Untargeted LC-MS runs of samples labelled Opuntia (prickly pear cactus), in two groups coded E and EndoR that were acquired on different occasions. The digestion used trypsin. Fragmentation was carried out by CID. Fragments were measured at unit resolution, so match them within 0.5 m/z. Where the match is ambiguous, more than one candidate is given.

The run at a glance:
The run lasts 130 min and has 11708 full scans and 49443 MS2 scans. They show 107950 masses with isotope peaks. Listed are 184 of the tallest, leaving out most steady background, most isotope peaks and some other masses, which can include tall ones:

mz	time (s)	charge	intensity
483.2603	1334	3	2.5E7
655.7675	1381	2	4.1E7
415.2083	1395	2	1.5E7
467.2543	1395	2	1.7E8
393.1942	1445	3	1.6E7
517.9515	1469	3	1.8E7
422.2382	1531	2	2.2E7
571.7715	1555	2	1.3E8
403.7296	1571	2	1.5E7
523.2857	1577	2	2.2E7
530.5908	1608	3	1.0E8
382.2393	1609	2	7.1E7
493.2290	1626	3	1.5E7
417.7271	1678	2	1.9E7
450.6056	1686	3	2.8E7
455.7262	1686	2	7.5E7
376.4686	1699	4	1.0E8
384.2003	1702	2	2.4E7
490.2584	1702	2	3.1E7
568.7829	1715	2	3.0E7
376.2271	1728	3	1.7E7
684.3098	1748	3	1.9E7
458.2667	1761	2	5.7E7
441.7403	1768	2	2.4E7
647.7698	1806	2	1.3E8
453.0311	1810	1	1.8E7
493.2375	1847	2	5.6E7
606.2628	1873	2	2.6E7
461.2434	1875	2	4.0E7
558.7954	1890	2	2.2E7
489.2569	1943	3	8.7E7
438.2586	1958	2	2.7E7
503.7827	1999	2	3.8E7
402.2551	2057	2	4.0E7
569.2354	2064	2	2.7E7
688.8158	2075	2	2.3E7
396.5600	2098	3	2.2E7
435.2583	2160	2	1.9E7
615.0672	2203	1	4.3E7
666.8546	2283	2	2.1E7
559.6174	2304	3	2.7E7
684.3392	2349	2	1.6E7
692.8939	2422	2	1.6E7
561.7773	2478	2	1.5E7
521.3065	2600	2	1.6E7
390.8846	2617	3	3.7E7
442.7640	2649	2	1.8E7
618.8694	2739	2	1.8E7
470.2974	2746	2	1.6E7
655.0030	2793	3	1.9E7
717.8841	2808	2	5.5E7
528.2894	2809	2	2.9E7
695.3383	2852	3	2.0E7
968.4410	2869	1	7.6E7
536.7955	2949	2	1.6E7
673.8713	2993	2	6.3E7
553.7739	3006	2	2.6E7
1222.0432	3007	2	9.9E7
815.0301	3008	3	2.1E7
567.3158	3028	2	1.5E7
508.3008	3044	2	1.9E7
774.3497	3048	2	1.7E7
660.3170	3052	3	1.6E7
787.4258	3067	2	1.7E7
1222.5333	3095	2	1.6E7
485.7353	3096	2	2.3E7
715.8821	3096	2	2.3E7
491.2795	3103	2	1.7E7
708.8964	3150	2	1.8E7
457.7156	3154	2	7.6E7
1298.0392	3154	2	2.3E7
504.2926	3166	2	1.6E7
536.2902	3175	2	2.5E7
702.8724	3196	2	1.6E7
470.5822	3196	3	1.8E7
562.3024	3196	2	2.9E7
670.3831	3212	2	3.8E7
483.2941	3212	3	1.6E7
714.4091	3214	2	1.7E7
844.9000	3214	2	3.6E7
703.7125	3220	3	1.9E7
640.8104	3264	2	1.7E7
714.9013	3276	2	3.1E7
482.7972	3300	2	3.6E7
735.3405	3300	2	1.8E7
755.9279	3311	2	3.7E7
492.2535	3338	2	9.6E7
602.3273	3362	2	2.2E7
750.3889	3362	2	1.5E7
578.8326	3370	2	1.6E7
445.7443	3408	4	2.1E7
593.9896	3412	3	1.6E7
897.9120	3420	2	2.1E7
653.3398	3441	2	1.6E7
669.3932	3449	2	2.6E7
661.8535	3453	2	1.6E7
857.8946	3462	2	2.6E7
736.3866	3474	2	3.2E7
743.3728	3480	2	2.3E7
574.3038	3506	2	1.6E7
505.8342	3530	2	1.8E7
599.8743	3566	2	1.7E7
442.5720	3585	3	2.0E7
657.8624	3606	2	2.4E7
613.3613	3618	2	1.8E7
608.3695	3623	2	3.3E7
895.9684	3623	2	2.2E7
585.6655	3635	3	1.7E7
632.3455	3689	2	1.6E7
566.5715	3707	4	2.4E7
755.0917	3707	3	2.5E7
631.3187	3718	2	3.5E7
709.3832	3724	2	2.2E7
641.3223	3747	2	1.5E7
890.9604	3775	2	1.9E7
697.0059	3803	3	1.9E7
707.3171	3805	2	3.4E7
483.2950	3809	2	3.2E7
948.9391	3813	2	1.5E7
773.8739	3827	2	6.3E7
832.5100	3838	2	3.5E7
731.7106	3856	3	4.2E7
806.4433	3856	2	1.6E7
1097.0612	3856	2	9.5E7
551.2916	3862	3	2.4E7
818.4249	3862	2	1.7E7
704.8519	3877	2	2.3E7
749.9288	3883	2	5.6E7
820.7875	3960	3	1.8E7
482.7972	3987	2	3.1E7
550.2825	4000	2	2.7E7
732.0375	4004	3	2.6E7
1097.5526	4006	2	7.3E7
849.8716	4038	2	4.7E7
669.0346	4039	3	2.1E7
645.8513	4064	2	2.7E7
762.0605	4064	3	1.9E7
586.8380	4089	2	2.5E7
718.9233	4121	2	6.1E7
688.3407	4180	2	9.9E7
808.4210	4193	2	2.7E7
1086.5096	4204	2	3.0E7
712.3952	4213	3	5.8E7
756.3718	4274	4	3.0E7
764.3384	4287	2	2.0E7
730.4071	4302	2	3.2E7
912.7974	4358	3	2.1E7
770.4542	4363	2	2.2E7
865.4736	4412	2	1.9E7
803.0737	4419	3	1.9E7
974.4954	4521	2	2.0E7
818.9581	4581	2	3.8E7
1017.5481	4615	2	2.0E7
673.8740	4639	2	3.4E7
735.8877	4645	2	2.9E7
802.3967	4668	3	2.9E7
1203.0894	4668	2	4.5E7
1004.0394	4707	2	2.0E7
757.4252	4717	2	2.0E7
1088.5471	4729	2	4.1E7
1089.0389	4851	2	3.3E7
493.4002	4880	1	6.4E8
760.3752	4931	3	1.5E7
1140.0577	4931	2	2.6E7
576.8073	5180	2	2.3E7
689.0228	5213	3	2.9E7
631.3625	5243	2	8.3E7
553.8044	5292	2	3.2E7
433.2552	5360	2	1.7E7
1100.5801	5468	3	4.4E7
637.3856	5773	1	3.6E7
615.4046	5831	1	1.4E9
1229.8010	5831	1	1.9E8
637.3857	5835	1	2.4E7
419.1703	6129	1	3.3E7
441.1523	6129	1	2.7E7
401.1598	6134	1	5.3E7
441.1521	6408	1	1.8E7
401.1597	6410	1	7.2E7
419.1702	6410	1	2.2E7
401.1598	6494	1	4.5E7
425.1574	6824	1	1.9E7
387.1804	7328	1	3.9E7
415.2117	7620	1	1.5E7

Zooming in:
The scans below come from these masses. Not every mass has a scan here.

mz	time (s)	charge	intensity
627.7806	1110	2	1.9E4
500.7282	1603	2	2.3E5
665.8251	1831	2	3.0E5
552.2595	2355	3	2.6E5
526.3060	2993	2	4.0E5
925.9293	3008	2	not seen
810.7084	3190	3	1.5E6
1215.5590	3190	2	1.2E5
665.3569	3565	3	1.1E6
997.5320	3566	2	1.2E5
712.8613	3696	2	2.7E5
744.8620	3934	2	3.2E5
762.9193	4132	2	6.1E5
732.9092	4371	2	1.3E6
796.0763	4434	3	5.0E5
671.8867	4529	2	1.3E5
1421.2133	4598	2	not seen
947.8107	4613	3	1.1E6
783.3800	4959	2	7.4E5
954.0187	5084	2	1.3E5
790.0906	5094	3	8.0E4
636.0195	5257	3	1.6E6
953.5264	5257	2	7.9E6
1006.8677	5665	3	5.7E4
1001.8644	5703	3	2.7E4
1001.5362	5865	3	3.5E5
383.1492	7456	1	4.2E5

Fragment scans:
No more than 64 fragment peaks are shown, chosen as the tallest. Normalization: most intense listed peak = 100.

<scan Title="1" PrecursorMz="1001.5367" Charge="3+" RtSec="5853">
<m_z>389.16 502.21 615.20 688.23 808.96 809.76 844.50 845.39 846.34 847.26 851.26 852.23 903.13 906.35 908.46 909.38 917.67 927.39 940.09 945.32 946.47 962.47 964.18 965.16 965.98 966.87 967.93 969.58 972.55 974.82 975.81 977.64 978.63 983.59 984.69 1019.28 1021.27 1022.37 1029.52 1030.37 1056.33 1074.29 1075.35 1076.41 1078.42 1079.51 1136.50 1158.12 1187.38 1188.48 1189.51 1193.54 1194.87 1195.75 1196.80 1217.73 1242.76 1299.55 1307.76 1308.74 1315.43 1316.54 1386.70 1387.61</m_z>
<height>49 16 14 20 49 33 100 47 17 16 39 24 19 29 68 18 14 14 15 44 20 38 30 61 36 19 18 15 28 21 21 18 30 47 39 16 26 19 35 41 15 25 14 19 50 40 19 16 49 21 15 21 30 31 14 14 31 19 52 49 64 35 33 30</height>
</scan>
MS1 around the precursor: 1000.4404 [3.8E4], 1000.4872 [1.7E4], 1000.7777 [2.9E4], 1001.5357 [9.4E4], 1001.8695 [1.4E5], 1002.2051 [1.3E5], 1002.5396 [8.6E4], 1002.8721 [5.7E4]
What each peak is:
* 389.16 = y3
* 502.21 = y4
* 688.23 = y6
* 808.96 = y15²⁺
* 844.50 = y16²⁺
* 851.26 = y7
* 852.23 = y7+i
* 906.35 = b16²⁺
* 908.46 = y17²⁺
* 927.39 = b8-H2O
* 945.32 = b8
* 946.47 = b8+i
* 964.18 = y8
* 965.16 = y18²⁺
* 1021.27 = y9
* 1022.37 = y9+i
* 1029.52 = y19²⁺
* 1056.33 = b9-H2O
* 1074.29 = b9
* 1075.35 = b9+i
* 1076.41 = b20²⁺
* 1078.42 = y10
* 1079.51 = y10+i
* 1158.12 = b21²⁺
* 1187.38 = b10
* 1188.48 = b10+i
* 1307.76 = b24²⁺
* 1315.43 = b11 or y24²⁺
* 1386.70 = b12
* 1387.61 = b12+i
Candidate sequences:
  LMEPVYLVEIQAPEQALGGIYSVLNQK [secure, 99%]

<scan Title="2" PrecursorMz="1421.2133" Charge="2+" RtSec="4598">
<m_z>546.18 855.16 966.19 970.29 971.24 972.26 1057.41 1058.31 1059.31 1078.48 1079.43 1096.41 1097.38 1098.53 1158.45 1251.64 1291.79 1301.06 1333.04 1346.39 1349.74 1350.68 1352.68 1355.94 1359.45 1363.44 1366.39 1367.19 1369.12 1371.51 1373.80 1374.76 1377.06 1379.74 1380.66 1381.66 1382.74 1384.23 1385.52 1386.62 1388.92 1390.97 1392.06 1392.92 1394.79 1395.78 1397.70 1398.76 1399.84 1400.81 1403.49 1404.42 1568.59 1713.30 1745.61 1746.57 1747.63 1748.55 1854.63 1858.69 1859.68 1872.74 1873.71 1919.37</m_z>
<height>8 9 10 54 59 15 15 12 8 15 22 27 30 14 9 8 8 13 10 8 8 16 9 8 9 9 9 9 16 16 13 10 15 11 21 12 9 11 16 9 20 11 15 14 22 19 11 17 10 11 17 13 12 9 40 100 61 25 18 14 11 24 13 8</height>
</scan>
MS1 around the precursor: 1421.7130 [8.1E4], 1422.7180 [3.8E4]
What each peak is:
* 546.18 = y5
* 855.16 = y8-H2O
* 966.19 = b9-NH3
* 970.29 = y9
* 1057.41 = y10
* 1058.31 = y10+i
* 1078.48 = b10-H2O
* 1079.43 = b10-NH3
* 1096.41 = b10
* 1158.45 = y11
* 1291.79 = y24-H2O²⁺
* 1745.61 = y16
* 1858.69 = y17
* 1859.68 = y17+i
Candidate sequences:
  IQTPTDDIVIPYDVLTSPPDDAAQTR [probable, 90%]

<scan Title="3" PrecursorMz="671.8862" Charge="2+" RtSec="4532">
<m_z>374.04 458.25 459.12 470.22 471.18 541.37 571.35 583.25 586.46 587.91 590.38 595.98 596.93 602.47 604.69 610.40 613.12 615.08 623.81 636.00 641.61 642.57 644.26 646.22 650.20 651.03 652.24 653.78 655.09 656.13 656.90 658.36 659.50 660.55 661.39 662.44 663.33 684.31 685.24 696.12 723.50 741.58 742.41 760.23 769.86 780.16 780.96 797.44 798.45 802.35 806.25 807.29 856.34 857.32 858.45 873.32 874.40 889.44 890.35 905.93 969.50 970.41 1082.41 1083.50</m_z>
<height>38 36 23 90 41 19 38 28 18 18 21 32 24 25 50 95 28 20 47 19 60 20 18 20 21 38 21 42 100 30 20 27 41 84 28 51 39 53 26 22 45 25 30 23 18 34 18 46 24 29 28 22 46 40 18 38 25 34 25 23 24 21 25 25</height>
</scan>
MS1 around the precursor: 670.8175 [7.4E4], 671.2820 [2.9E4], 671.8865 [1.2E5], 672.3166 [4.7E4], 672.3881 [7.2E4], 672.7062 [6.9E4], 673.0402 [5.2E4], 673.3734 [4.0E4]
What each peak is:
* 374.04 = b3
* 470.22 = y4
* 583.25 = y5
* 662.44 = precursor-H2O²⁺
* 741.58 = y7
* 760.23 = b7
* 856.34 = y8
* 873.32 = b8
* 874.40 = b8+i
* 969.50 = y9
* 1082.41 = y10
Candidate sequences:
  MELIDSALPLLK [secure, 99%]

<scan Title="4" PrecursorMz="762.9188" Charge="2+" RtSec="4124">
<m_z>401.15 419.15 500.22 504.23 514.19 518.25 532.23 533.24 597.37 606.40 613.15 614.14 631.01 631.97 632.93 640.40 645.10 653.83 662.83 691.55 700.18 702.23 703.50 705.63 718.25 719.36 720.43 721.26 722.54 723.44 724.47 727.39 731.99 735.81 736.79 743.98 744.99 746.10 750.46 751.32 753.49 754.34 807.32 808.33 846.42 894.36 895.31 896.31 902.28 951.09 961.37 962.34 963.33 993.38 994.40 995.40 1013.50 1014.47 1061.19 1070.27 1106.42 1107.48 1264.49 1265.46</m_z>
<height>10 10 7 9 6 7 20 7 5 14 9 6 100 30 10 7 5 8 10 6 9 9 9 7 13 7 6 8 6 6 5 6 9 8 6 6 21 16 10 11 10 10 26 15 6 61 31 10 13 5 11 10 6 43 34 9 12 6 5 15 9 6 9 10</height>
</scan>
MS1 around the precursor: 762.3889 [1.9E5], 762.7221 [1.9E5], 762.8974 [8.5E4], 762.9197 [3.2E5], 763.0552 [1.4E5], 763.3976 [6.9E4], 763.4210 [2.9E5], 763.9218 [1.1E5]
What each peak is:
* 401.15 = b4-H2O
* 419.15 = b4
* 504.23 = a5
* 514.19 = b5-H2O
* 532.23 = b5
* 533.24 = b5+i
* 718.25 = b7
* 719.36 = b7+i
* 807.32 = y7
* 808.33 = y7+i
* 894.36 = y8
* 895.31 = y8+i
* 993.38 = y9
* 994.40 = y9+i
* 1106.42 = y10
* 1107.48 = y10+i
* 1264.49 = y12
Candidate sequences:
  FISAIVSPFSSIEK [probable, 90%]

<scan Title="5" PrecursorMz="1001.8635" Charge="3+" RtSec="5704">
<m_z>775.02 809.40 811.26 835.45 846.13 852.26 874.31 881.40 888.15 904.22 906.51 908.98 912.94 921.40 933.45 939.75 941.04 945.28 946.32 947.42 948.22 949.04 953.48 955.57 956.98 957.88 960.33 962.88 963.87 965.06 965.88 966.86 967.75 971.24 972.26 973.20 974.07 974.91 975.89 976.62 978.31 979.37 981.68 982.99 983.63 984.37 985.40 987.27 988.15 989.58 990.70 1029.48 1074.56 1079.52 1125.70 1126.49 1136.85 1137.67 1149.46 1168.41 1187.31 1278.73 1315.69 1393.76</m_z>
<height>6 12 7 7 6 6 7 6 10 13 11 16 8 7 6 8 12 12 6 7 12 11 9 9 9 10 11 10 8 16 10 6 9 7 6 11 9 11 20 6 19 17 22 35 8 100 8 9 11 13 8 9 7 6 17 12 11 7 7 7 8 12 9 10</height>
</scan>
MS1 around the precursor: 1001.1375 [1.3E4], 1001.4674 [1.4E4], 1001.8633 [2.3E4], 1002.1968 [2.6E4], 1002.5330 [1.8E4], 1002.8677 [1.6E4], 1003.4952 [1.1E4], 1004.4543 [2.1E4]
What each peak is:
* 809.40 = y15²⁺
* 835.45 = y7-NH3
* 852.26 = y7
* 906.51 = b16²⁺
* 908.98 = y17²⁺
* 982.99 = b18-H2O²⁺
* 1074.56 = b9
* 1315.69 = b11 or y24²⁺
Candidate sequences:
  LMEPVYLVEIQAPEQALGGIYSVLN[+0.9840]QK [uncertain, 50%]
  LMEPVYLVEIQAPEQALGGIYSVLNQ[+0.9840]K [outside chance, 20%]

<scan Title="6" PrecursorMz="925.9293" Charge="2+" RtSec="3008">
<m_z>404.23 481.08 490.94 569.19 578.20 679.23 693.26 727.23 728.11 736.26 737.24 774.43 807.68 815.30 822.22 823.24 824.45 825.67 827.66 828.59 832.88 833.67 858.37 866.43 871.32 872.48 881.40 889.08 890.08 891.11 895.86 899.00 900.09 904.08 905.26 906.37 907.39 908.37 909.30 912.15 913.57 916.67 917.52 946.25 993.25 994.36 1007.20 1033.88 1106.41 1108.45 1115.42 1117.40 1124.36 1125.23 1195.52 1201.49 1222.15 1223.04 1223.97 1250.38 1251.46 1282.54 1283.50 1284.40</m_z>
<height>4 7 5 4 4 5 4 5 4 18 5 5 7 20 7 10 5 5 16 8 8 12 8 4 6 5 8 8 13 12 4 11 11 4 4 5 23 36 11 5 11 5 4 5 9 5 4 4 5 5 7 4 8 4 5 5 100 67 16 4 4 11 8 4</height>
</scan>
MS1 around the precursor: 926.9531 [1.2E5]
What each peak is:
* 404.23 = y3
* 569.19 = b7
* 578.20 = y5
* 679.23 = y6
* 727.23 = b9
* 736.26 = y7
* 737.24 = y7+i
* 833.67 = y16²⁺
* 858.37 = b10
* 905.26 = y8-NH3
* 993.25 = y9
* 994.36 = y9+i
* 1106.41 = y10-H2O
* 1115.42 = b12
* 1124.36 = y10
* 1125.23 = y10+i
* 1195.52 = y11
* 1282.54 = y12
* 1283.50 = y12+i
Candidate sequences:
  AGGAQAISAMAWGTSSC[+57.0215]PK [secure, 99%]

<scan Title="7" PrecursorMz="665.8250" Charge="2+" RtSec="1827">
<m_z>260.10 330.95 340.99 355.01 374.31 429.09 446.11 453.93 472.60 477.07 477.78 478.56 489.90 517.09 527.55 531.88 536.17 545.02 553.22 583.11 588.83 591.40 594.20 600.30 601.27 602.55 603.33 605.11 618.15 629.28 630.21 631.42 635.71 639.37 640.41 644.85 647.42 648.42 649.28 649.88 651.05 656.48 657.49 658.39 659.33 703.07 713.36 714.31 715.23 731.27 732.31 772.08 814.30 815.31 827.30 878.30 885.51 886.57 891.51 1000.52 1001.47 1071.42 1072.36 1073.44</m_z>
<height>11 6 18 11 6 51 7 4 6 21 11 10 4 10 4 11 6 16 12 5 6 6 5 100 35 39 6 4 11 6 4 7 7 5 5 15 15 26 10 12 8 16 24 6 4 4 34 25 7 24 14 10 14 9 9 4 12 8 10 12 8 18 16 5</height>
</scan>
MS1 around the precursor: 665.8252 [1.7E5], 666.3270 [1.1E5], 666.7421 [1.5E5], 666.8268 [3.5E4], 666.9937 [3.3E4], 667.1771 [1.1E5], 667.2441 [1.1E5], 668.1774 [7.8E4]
What each peak is:
* 260.10 = b2
* 330.95 = b3
* 374.31 = y3
* 429.09 = b4-NH3
* 446.11 = b4
* 517.09 = b5
* 600.30 = y5
* 601.27 = y5+i
* 618.15 = b6
* 713.36 = y6
* 731.27 = b7
* 732.31 = b7+i
* 814.30 = y7
* 815.31 = y7+i
* 885.51 = y8
* 886.57 = y8+i
* 1000.52 = y9
* 1001.47 = y9+i
* 1071.42 = y10
Candidate sequences:
  MQADATLPEAQR [secure, 99%]

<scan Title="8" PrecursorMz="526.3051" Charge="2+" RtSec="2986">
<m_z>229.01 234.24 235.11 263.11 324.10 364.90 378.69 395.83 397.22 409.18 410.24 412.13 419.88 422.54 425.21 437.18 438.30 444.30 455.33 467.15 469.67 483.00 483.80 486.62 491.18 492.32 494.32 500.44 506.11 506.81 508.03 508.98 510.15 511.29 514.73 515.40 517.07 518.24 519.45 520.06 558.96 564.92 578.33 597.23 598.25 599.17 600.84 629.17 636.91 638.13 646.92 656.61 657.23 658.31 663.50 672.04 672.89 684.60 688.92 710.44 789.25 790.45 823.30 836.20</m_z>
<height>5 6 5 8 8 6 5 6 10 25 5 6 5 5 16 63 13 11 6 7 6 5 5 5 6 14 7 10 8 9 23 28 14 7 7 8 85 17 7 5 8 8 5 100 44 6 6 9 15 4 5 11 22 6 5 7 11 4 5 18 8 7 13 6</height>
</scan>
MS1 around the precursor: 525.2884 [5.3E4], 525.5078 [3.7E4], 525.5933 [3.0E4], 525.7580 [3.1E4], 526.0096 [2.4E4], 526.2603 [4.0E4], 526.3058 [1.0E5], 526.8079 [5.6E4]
What each peak is:
* 229.01 = b2
* 234.24 = y2
* 324.10 = b3-H2O
* 397.22 = y3
* 437.18 = b4-H2O
* 438.30 = b4-H2O+i
* 455.33 = b4
* 517.07 = precursor-H2O²⁺
* 597.23 = y5
* 598.25 = y5+i
* 710.44 = y6
* 823.30 = y7
Candidate sequences:
  EVLISLYSK [probable, 90%]

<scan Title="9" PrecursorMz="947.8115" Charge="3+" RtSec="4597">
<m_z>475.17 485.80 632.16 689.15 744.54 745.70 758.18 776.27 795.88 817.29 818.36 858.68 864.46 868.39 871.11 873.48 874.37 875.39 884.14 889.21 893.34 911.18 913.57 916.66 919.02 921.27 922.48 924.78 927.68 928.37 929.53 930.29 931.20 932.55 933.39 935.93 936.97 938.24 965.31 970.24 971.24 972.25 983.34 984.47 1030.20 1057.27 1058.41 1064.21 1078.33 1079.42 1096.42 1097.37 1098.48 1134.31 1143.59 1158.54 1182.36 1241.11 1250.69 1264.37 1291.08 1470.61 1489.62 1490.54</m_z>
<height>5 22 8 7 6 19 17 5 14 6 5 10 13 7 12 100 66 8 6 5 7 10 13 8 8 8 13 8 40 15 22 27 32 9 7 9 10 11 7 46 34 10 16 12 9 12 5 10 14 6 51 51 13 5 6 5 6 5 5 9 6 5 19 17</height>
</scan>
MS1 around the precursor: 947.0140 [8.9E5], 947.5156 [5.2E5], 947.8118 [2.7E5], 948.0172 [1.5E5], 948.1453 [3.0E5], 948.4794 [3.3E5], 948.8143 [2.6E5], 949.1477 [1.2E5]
Same neutral mass as scan 2, at another charge and at about the same time. Recurring here: scan 2's b10, y9, y10 and y11.
What each peak is:
* 475.17 = y4
* 485.80 = y9²⁺
* 758.18 = y7-H2O
* 776.27 = y7
* 864.46 = y16-H2O²⁺
* 873.48 = y16²⁺ or y8
* 927.68 = b17-H2O²⁺
* 930.29 = y17²⁺
* 936.97 = b17²⁺
* 965.31 = b9-H2O
* 970.24 = y9
* 971.24 = y9+i
* 983.34 = b9
* 984.47 = b9+i
* 1057.27 = y10
* 1058.41 = y10+i
* 1078.33 = b10-H2O
* 1096.42 = b10
* 1158.54 = y11
* 1241.11 = y23-H2O²⁺
Candidate sequences:
  IQTPTDDIVIPYDVLTSPPDDAAQTR [probable, 90%]

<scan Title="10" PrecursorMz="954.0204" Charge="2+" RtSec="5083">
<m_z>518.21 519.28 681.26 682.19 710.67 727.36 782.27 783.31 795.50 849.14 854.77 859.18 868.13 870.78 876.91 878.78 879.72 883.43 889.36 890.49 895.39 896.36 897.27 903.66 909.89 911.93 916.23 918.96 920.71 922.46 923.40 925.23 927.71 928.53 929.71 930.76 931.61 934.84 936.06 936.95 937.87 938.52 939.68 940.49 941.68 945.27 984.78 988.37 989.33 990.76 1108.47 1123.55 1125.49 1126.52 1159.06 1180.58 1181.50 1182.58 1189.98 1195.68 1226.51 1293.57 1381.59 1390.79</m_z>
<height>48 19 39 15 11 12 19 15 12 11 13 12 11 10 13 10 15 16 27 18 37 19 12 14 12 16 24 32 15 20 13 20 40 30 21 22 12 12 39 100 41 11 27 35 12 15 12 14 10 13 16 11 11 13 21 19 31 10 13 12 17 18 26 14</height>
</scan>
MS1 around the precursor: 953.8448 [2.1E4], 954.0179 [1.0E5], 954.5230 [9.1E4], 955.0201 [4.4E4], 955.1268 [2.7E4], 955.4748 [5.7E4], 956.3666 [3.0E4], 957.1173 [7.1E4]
What each peak is:
* 518.21 = y4
* 519.28 = y4+i
* 681.26 = y5
* 682.19 = y5+i
* 727.36 = b7
* 782.27 = y6
* 889.36 = y16²⁺
* 895.39 = y7
* 896.36 = y7+i
* 1108.47 = b11-NH3
* 1123.55 = y9
* 1125.49 = b11
* 1180.58 = y10
* 1226.51 = b12
* 1293.57 = y11
Candidate sequences:
  EAVNISLGN[+0.9840]LLTYPFVR [secure, 98%]

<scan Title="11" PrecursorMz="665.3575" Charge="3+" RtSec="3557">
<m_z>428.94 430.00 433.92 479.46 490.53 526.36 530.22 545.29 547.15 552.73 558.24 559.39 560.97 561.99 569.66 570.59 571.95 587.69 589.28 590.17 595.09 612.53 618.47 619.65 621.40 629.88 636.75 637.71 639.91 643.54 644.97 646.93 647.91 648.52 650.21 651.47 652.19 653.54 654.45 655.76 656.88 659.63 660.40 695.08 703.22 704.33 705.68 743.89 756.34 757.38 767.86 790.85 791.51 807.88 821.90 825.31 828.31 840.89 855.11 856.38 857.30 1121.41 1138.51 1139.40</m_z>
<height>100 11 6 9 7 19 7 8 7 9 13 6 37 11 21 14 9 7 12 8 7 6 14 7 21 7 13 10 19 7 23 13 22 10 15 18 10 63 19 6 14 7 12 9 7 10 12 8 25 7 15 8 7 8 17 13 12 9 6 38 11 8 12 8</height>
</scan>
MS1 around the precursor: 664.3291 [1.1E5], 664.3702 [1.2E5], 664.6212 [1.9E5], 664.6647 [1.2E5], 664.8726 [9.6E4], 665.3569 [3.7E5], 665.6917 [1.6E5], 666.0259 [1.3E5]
What each peak is:
* 428.94 = y8²⁺
* 479.46 = y9²⁺
* 558.24 = y11²⁺
* 560.97 = b11-H2O²⁺
* 589.28 = y5
* 618.47 = b12²⁺
* 651.47 = b6
* 660.40 = y6
* 767.86 = b15²⁺
* 825.31 = b16²⁺
* 856.38 = y8
* 857.30 = y8+i
* 1138.51 = b11
* 1139.40 = b11+i
Candidate sequences:
  SSLLLHIDGTTPVAEDIGR [secure, 99%]

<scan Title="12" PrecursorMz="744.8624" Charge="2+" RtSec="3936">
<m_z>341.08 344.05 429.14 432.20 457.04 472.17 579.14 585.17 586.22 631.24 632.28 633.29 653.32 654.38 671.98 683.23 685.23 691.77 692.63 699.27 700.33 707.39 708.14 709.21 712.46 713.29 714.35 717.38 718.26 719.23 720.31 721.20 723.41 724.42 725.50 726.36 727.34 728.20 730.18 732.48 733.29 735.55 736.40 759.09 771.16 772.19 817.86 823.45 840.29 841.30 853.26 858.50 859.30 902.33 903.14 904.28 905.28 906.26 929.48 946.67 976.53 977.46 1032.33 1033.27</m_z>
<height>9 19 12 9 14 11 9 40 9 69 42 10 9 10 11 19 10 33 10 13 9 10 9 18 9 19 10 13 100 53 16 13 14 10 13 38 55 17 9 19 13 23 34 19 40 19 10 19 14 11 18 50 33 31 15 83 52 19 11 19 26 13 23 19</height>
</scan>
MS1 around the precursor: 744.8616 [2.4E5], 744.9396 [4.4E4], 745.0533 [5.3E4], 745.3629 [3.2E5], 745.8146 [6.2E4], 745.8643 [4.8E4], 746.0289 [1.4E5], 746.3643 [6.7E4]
What each peak is:
* 344.05 = b3
* 429.14 = a4
* 457.04 = b4
* 585.17 = b5
* 586.22 = b5+i
* 631.24 = y5
* 718.26 = y6
* 719.23 = y6+i
* 771.16 = b6
* 772.19 = b6+i
* 840.29 = b7-H2O
* 904.28 = y7
* 905.28 = y7+i
* 1032.33 = y8
* 1033.27 = y8+i
Candidate sequences:
  IDDLQWSPDMLR [probable, 90%]

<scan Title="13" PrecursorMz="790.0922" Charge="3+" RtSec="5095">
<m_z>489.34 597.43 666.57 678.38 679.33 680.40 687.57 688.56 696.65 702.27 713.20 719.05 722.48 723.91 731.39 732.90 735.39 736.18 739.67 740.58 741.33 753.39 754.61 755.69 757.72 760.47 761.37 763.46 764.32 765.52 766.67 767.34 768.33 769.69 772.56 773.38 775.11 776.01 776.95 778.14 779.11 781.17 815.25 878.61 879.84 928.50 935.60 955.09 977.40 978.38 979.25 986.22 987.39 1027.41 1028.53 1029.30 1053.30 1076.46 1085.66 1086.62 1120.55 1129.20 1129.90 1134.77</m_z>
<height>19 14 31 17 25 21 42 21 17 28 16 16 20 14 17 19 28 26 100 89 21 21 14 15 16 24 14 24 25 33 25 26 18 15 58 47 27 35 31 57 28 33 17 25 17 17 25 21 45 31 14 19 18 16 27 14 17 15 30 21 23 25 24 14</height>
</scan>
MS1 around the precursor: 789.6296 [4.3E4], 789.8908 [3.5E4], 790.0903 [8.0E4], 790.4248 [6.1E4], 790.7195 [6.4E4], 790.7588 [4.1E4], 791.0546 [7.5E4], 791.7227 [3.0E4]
What each peak is:
* 666.57 = y12²⁺
* 687.57 = b13-H2O²⁺
* 696.65 = b13²⁺
* 977.40 = y8
* 978.38 = y8+i
* 1027.41 = y19²⁺
* 1076.46 = y9
Candidate sequences:
  EWPTPVLTIGPTVPSLYLDNR [secure, 98%]

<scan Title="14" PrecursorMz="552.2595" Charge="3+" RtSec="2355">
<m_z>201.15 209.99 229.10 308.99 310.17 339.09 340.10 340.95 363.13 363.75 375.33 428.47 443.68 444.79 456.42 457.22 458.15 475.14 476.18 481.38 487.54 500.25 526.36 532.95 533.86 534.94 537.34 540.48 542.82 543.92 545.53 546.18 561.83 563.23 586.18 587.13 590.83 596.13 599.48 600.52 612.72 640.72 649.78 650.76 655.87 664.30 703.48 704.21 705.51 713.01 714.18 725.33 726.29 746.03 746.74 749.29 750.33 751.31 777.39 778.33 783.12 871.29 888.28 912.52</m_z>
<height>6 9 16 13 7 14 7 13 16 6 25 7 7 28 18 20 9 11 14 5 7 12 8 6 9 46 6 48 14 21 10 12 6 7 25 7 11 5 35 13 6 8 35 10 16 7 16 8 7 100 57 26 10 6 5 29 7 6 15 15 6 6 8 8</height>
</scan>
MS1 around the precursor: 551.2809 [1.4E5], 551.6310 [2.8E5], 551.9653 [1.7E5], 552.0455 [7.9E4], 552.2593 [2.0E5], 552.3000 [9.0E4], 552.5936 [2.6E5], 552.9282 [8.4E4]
What each peak is:
* 201.15 = a2
* 229.10 = b2
* 339.09 = b3-H2O
* 363.13 = b6-H2O²⁺
* 375.33 = y5²⁺
* 444.79 = b7-H2O²⁺
* 457.22 = y3
* 526.36 = b8-H2O²⁺
* 534.94 = b8²⁺
* 586.18 = y4
* 587.13 = y4+i
* 590.83 = b9-H2O²⁺
* 599.48 = b9²⁺
* 649.78 = y9²⁺
* 725.33 = b6-H2O
* 726.29 = b6-H2O+i
* 749.29 = y5
* 750.33 = y5+i
* 912.52 = y6
Candidate sequences:
  EVQKEEYYEFYK [secure, 99%]

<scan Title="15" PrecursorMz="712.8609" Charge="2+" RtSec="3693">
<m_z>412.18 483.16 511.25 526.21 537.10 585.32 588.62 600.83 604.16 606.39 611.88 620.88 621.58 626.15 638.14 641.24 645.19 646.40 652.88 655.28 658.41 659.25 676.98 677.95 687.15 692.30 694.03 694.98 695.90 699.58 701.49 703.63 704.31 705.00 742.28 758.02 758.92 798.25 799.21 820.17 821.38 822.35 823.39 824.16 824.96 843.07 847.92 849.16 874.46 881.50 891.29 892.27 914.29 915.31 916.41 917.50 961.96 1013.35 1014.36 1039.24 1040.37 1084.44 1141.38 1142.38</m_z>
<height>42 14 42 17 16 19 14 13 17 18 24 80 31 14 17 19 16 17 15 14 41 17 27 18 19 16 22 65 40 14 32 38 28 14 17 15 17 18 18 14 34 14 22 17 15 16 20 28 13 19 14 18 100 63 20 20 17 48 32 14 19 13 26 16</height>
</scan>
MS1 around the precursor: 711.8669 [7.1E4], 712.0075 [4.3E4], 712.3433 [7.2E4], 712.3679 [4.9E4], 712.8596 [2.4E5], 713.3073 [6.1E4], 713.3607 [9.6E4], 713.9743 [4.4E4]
What each peak is:
* 412.18 = b5
* 483.16 = a6
* 511.25 = b6
* 526.21 = y4
* 620.88 = y12²⁺
* 641.24 = y5
* 703.63 = precursor-H2O²⁺
* 742.28 = y6
* 914.29 = y8
* 915.31 = y8+i
* 1013.35 = y9
* 1014.36 = y9+i
* 1084.44 = y10
* 1141.38 = y11
* 1142.38 = y11+i
Candidate sequences:
  ALVGAVN[+0.9840]GTDFGFR [secure, 98%]

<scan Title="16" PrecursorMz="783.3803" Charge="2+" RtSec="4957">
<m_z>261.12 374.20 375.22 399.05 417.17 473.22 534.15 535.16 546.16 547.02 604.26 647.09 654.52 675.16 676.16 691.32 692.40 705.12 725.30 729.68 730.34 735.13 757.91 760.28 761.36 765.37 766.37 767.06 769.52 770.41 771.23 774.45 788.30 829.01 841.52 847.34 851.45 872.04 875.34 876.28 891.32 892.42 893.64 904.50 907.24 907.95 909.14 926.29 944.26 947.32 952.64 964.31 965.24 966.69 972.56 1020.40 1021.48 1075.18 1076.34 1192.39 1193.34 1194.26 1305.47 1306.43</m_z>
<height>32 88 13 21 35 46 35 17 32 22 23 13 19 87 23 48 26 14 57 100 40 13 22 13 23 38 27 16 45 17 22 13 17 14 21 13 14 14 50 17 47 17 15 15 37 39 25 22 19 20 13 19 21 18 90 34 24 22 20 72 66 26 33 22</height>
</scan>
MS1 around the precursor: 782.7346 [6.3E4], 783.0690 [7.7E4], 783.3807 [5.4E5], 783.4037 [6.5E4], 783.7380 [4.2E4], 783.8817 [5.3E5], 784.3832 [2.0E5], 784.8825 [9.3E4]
What each peak is:
* 261.12 = y2
* 374.20 = y3
* 375.22 = y3+i
* 399.05 = b4-H2O
* 417.17 = b4
* 473.22 = y4
* 546.16 = b5
* 604.26 = y5
* 654.52 = y12²⁺
* 675.16 = b6
* 676.16 = b6+i
* 691.32 = y6
* 692.40 = y6+i
* 760.28 = a7 or y7-H2O
* 761.36 = y7-NH3
* 771.23 = b7-NH3
* 774.45 = precursor-H2O²⁺
* 788.30 = b7
* 847.34 = a8
* 875.34 = b8
* 876.28 = b8+i
* 891.32 = y8
* 892.42 = y8+i
* 944.26 = b9-H2O
* 1020.40 = y9
* 1021.48 = y9+i
* 1192.39 = b11
* 1193.34 = b11+i
* 1305.47 = b12
* 1306.43 = b12+i
Candidate sequences:
  [-17.0265]-QFSAEEISSMVLNK [secure, 99%]

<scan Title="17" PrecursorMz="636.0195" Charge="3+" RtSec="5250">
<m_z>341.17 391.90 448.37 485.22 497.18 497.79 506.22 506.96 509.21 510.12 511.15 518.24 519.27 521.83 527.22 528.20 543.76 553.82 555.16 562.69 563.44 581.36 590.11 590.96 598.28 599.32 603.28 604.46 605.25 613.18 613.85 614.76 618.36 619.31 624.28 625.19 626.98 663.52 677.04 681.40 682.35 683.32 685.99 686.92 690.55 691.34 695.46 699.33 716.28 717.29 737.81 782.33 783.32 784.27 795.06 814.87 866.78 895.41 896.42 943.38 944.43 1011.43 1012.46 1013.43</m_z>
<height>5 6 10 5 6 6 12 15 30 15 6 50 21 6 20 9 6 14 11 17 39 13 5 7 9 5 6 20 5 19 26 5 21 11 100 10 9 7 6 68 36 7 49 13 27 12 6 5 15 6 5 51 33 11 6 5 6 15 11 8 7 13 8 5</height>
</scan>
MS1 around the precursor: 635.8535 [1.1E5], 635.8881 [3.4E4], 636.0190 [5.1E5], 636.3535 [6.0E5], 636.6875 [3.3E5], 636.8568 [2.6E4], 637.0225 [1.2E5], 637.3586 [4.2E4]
Against scan 10, the neutral mass is about 0.99 Da lighter. Recurring here: that scan's y4, y5, y6 and y7.
What each peak is:
* 341.17 = y5²⁺
* 448.37 = y7²⁺
* 497.18 = b10-H2O²⁺
* 506.22 = b10²⁺
* 509.21 = b5-H2O
* 518.24 = y4
* 519.27 = y4+i
* 527.22 = b5
* 528.20 = b5+i
* 562.69 = b11²⁺
* 581.36 = y10-H2O²⁺
* 604.46 = b12-H2O²⁺
* 613.18 = b12²⁺
* 681.40 = y5
* 682.35 = y5+i
* 685.99 = b13-H2O²⁺
* 690.55 = y12²⁺
* 699.33 = a7
* 782.33 = y6
* 783.32 = y6+i
* 895.41 = y7
* 1011.43 = b10
* 1012.46 = b10+i
Candidate sequences:
  EAVNISLGNLLTYPFVR [secure, 99%]

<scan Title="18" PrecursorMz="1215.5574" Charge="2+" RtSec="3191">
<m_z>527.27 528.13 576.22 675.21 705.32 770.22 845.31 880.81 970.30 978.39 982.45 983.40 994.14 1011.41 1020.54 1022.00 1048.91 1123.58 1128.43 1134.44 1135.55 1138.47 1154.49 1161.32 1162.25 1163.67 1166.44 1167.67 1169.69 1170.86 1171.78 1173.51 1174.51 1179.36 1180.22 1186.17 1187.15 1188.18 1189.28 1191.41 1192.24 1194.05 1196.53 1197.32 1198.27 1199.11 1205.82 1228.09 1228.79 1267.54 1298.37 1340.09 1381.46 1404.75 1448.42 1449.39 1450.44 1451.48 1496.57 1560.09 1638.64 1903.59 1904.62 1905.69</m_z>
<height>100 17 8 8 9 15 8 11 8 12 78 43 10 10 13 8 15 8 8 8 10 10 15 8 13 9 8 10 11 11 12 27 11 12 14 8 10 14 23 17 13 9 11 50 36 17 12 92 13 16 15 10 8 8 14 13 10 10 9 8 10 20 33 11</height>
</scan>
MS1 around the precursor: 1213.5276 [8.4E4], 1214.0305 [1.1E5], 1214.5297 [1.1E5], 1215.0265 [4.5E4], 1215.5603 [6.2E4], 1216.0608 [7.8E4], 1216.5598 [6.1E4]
What each peak is:
* 527.27 = y5
* 528.13 = y5+i
* 770.22 = y7
* 880.81 = y16²⁺
* 982.45 = y9
* 983.40 = y9+i
* 1128.43 = b20²⁺
* 1154.49 = y11
* 1267.54 = y12
* 1448.42 = b12
* 1449.39 = b12+i
* 1496.57 = y14
* 1903.59 = b16
Candidate sequences:
  IYDYDTYNDLGDPDKDPALAR [probable, 90%]

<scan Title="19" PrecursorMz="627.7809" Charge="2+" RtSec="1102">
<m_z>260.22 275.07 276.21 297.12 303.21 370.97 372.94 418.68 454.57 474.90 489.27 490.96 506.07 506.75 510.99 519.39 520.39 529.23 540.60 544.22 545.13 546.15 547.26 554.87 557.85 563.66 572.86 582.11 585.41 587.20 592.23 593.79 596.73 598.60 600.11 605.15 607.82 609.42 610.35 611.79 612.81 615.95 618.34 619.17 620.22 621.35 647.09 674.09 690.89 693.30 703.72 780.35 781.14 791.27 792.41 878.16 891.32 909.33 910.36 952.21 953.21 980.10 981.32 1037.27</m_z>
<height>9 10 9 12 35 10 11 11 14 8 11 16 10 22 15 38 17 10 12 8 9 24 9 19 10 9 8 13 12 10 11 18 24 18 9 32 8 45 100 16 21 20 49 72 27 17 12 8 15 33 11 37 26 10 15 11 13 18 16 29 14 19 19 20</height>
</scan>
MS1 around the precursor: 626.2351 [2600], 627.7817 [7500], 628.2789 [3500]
What each peak is:
* 275.07 = b3
* 303.21 = y2
* 474.90 = b5
* 489.27 = y4
* 519.39 = y10²⁺
* 544.22 = b6-H2O
* 546.15 = y5
* 547.26 = y5+i
* 618.34 = precursor-H2O²⁺
* 693.30 = y6
* 780.35 = y7
* 891.32 = y8-H2O
* 909.33 = y8
* 952.21 = b10
* 953.21 = b10+i
* 1037.27 = y10
Candidate sequences:
  GC[+57.0215]GAESFGADRK [secure, 99%]

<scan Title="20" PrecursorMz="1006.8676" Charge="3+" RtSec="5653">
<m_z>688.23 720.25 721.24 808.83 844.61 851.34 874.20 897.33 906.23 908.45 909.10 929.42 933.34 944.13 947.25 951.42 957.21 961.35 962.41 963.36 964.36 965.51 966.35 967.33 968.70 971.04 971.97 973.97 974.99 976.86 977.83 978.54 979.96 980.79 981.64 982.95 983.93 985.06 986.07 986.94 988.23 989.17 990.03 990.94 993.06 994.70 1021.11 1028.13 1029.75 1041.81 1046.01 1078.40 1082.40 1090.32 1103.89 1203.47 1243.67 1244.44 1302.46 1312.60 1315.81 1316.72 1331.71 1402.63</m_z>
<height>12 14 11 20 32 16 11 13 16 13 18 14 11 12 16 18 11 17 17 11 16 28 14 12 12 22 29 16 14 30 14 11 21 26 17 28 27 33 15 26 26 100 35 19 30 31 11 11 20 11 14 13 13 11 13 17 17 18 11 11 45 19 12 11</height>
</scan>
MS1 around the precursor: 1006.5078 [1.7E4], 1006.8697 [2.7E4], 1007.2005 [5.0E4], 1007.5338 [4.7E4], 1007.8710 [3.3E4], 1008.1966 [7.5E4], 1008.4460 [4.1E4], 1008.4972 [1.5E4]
Compared with scan 1, this peptide measures about 15.99 Da heavier. The peaks in common include that scan's y6, y7, y8, y10, y16²⁺, y17²⁺ and y19²⁺. Moved by the same mass: that scan's b12 to 1402.63.
What each peak is:
* 688.23 = y6
* 844.61 = y16²⁺
* 851.34 = y7
* 908.45 = y17²⁺
* 964.36 = y8
* 971.04 = b17²⁺
* 1028.13 = b19²⁺
* 1029.75 = y19²⁺
* 1078.40 = y10
* 1331.71 = b11
* 1402.63 = b12
Candidate sequences:
  LM[+15.9949]EPVYLVEIQAPEQALGGIYSVLNQK [probable, 90%]

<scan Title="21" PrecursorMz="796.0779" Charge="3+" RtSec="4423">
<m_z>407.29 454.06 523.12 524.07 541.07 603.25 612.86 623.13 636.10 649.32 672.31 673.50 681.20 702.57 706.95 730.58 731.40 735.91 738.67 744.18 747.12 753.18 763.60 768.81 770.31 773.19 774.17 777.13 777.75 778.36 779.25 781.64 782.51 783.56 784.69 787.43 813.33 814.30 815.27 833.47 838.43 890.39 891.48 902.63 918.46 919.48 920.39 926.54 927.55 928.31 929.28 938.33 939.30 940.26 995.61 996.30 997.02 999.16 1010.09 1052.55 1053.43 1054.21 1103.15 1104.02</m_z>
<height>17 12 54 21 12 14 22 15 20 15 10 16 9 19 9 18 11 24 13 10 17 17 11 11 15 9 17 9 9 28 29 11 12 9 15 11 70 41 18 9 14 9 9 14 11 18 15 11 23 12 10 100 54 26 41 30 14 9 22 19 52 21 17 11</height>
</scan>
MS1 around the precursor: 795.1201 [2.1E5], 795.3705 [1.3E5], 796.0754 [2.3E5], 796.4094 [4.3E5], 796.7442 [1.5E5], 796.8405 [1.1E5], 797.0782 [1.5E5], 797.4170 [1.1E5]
What each peak is:
* 603.25 = y5
* 649.32 = b11²⁺
* 777.13 = y12²⁺ or y19³⁺
* 787.43 = b13²⁺
* 813.33 = y7
* 814.30 = y7+i
* 833.47 = y13²⁺
* 890.39 = y14²⁺
* 926.54 = y8
* 995.61 = y16²⁺
* 1052.55 = y17²⁺
Candidate sequences:
  GPQNPINLNWYYLPIAYHGR [probable, 90%]

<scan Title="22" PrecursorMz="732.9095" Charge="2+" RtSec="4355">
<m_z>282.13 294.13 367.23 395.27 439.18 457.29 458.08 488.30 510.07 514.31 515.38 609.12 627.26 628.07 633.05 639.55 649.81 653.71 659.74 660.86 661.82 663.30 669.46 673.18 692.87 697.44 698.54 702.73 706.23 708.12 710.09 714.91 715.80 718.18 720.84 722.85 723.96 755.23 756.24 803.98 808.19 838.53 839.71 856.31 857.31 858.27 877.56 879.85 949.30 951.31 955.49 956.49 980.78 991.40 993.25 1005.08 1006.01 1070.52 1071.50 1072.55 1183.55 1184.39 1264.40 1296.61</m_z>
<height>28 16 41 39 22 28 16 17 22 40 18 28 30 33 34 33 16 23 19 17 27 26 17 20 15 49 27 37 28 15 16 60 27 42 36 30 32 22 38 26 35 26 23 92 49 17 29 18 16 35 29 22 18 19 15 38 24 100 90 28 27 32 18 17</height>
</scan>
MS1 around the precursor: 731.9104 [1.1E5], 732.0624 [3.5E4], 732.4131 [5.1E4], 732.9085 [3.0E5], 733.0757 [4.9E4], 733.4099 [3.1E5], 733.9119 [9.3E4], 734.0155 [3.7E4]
What each peak is:
* 282.13 = b3
* 294.13 = y2
* 367.23 = a4
* 395.27 = b4
* 439.18 = y3-H2O
* 457.29 = y3
* 510.07 = b5
* 514.31 = y4
* 515.38 = y4+i
* 627.26 = y5
* 697.44 = y12²⁺
* 723.96 = precursor-H2O²⁺
* 755.23 = y6
* 838.53 = b8
* 856.31 = y7
* 857.31 = y7+i
* 951.31 = b9
* 955.49 = y8
* 956.49 = y8+i
* 991.40 = b10-NH3
* 1070.52 = y9
* 1183.55 = y10
* 1296.61 = y11
Candidate sequences:
  APLIDVTQLGYFK [secure, 99%]

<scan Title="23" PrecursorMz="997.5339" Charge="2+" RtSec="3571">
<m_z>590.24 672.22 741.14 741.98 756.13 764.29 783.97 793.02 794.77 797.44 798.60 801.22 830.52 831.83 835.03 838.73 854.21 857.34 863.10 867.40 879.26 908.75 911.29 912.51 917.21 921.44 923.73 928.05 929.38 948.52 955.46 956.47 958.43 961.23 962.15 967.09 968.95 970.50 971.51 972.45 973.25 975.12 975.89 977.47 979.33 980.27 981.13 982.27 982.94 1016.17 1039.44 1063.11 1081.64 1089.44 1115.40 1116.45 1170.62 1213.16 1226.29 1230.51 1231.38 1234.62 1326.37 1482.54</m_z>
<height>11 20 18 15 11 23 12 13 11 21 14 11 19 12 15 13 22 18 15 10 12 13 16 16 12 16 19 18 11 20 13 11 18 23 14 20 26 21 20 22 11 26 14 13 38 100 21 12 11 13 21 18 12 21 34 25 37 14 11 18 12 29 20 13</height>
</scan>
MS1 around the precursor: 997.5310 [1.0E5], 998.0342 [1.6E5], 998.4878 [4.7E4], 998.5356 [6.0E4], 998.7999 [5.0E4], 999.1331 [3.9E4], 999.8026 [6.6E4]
What each peak is:
* 764.29 = b7
* 797.44 = y15²⁺
* 854.21 = y16²⁺
* 1115.40 = y11
* 1116.45 = y11+i
* 1230.51 = y12
* 1231.38 = y12+i
Candidate sequences:
  SSLLLHIDGTTPVAEDIGR [probable, 90%]

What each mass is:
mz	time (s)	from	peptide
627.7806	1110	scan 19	GC[+57.0215]GAESFGADRK
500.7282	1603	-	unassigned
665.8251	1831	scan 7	MQADATLPEAQR
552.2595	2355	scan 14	EVQKEEYYEFYK
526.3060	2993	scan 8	EVLISLYSK
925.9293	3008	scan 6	AGGAQAISAMAWGTSSC[+57.0215]PK
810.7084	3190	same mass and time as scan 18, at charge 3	IYDYDTYNDLGDPDKDPALAR
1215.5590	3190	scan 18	IYDYDTYNDLGDPDKDPALAR
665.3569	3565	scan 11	SSLLLHIDGTTPVAEDIGR
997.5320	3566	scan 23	SSLLLHIDGTTPVAEDIGR
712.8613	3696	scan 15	ALVGAVN[+0.9840]GTDFGFR
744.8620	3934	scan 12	IDDLQWSPDMLR
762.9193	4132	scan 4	FISAIVSPFSSIEK
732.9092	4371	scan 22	APLIDVTQLGYFK
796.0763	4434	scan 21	GPQNPINLNWYYLPIAYHGR
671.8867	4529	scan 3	MELIDSALPLLK
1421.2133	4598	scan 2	IQTPTDDIVIPYDVLTSPPDDAAQTR
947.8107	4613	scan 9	IQTPTDDIVIPYDVLTSPPDDAAQTR
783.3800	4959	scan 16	[-17.0265]-QFSAEEISSMVLNK
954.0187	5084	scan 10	EAVNISLGN[+0.9840]LLTYPFVR
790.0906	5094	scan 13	EWPTPVLTIGPTVPSLYLDNR
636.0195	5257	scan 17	EAVNISLGNLLTYPFVR
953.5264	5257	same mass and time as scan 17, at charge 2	EAVNISLGNLLTYPFVR
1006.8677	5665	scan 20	LM[+15.9949]EPVYLVEIQAPEQALGGIYSVLNQK
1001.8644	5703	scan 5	LMEPVYLVEIQAPEQALGGIYSVLN[+0.9840]QK (only a guess)
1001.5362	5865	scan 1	LMEPVYLVEIQAPEQALGGIYSVLNQK
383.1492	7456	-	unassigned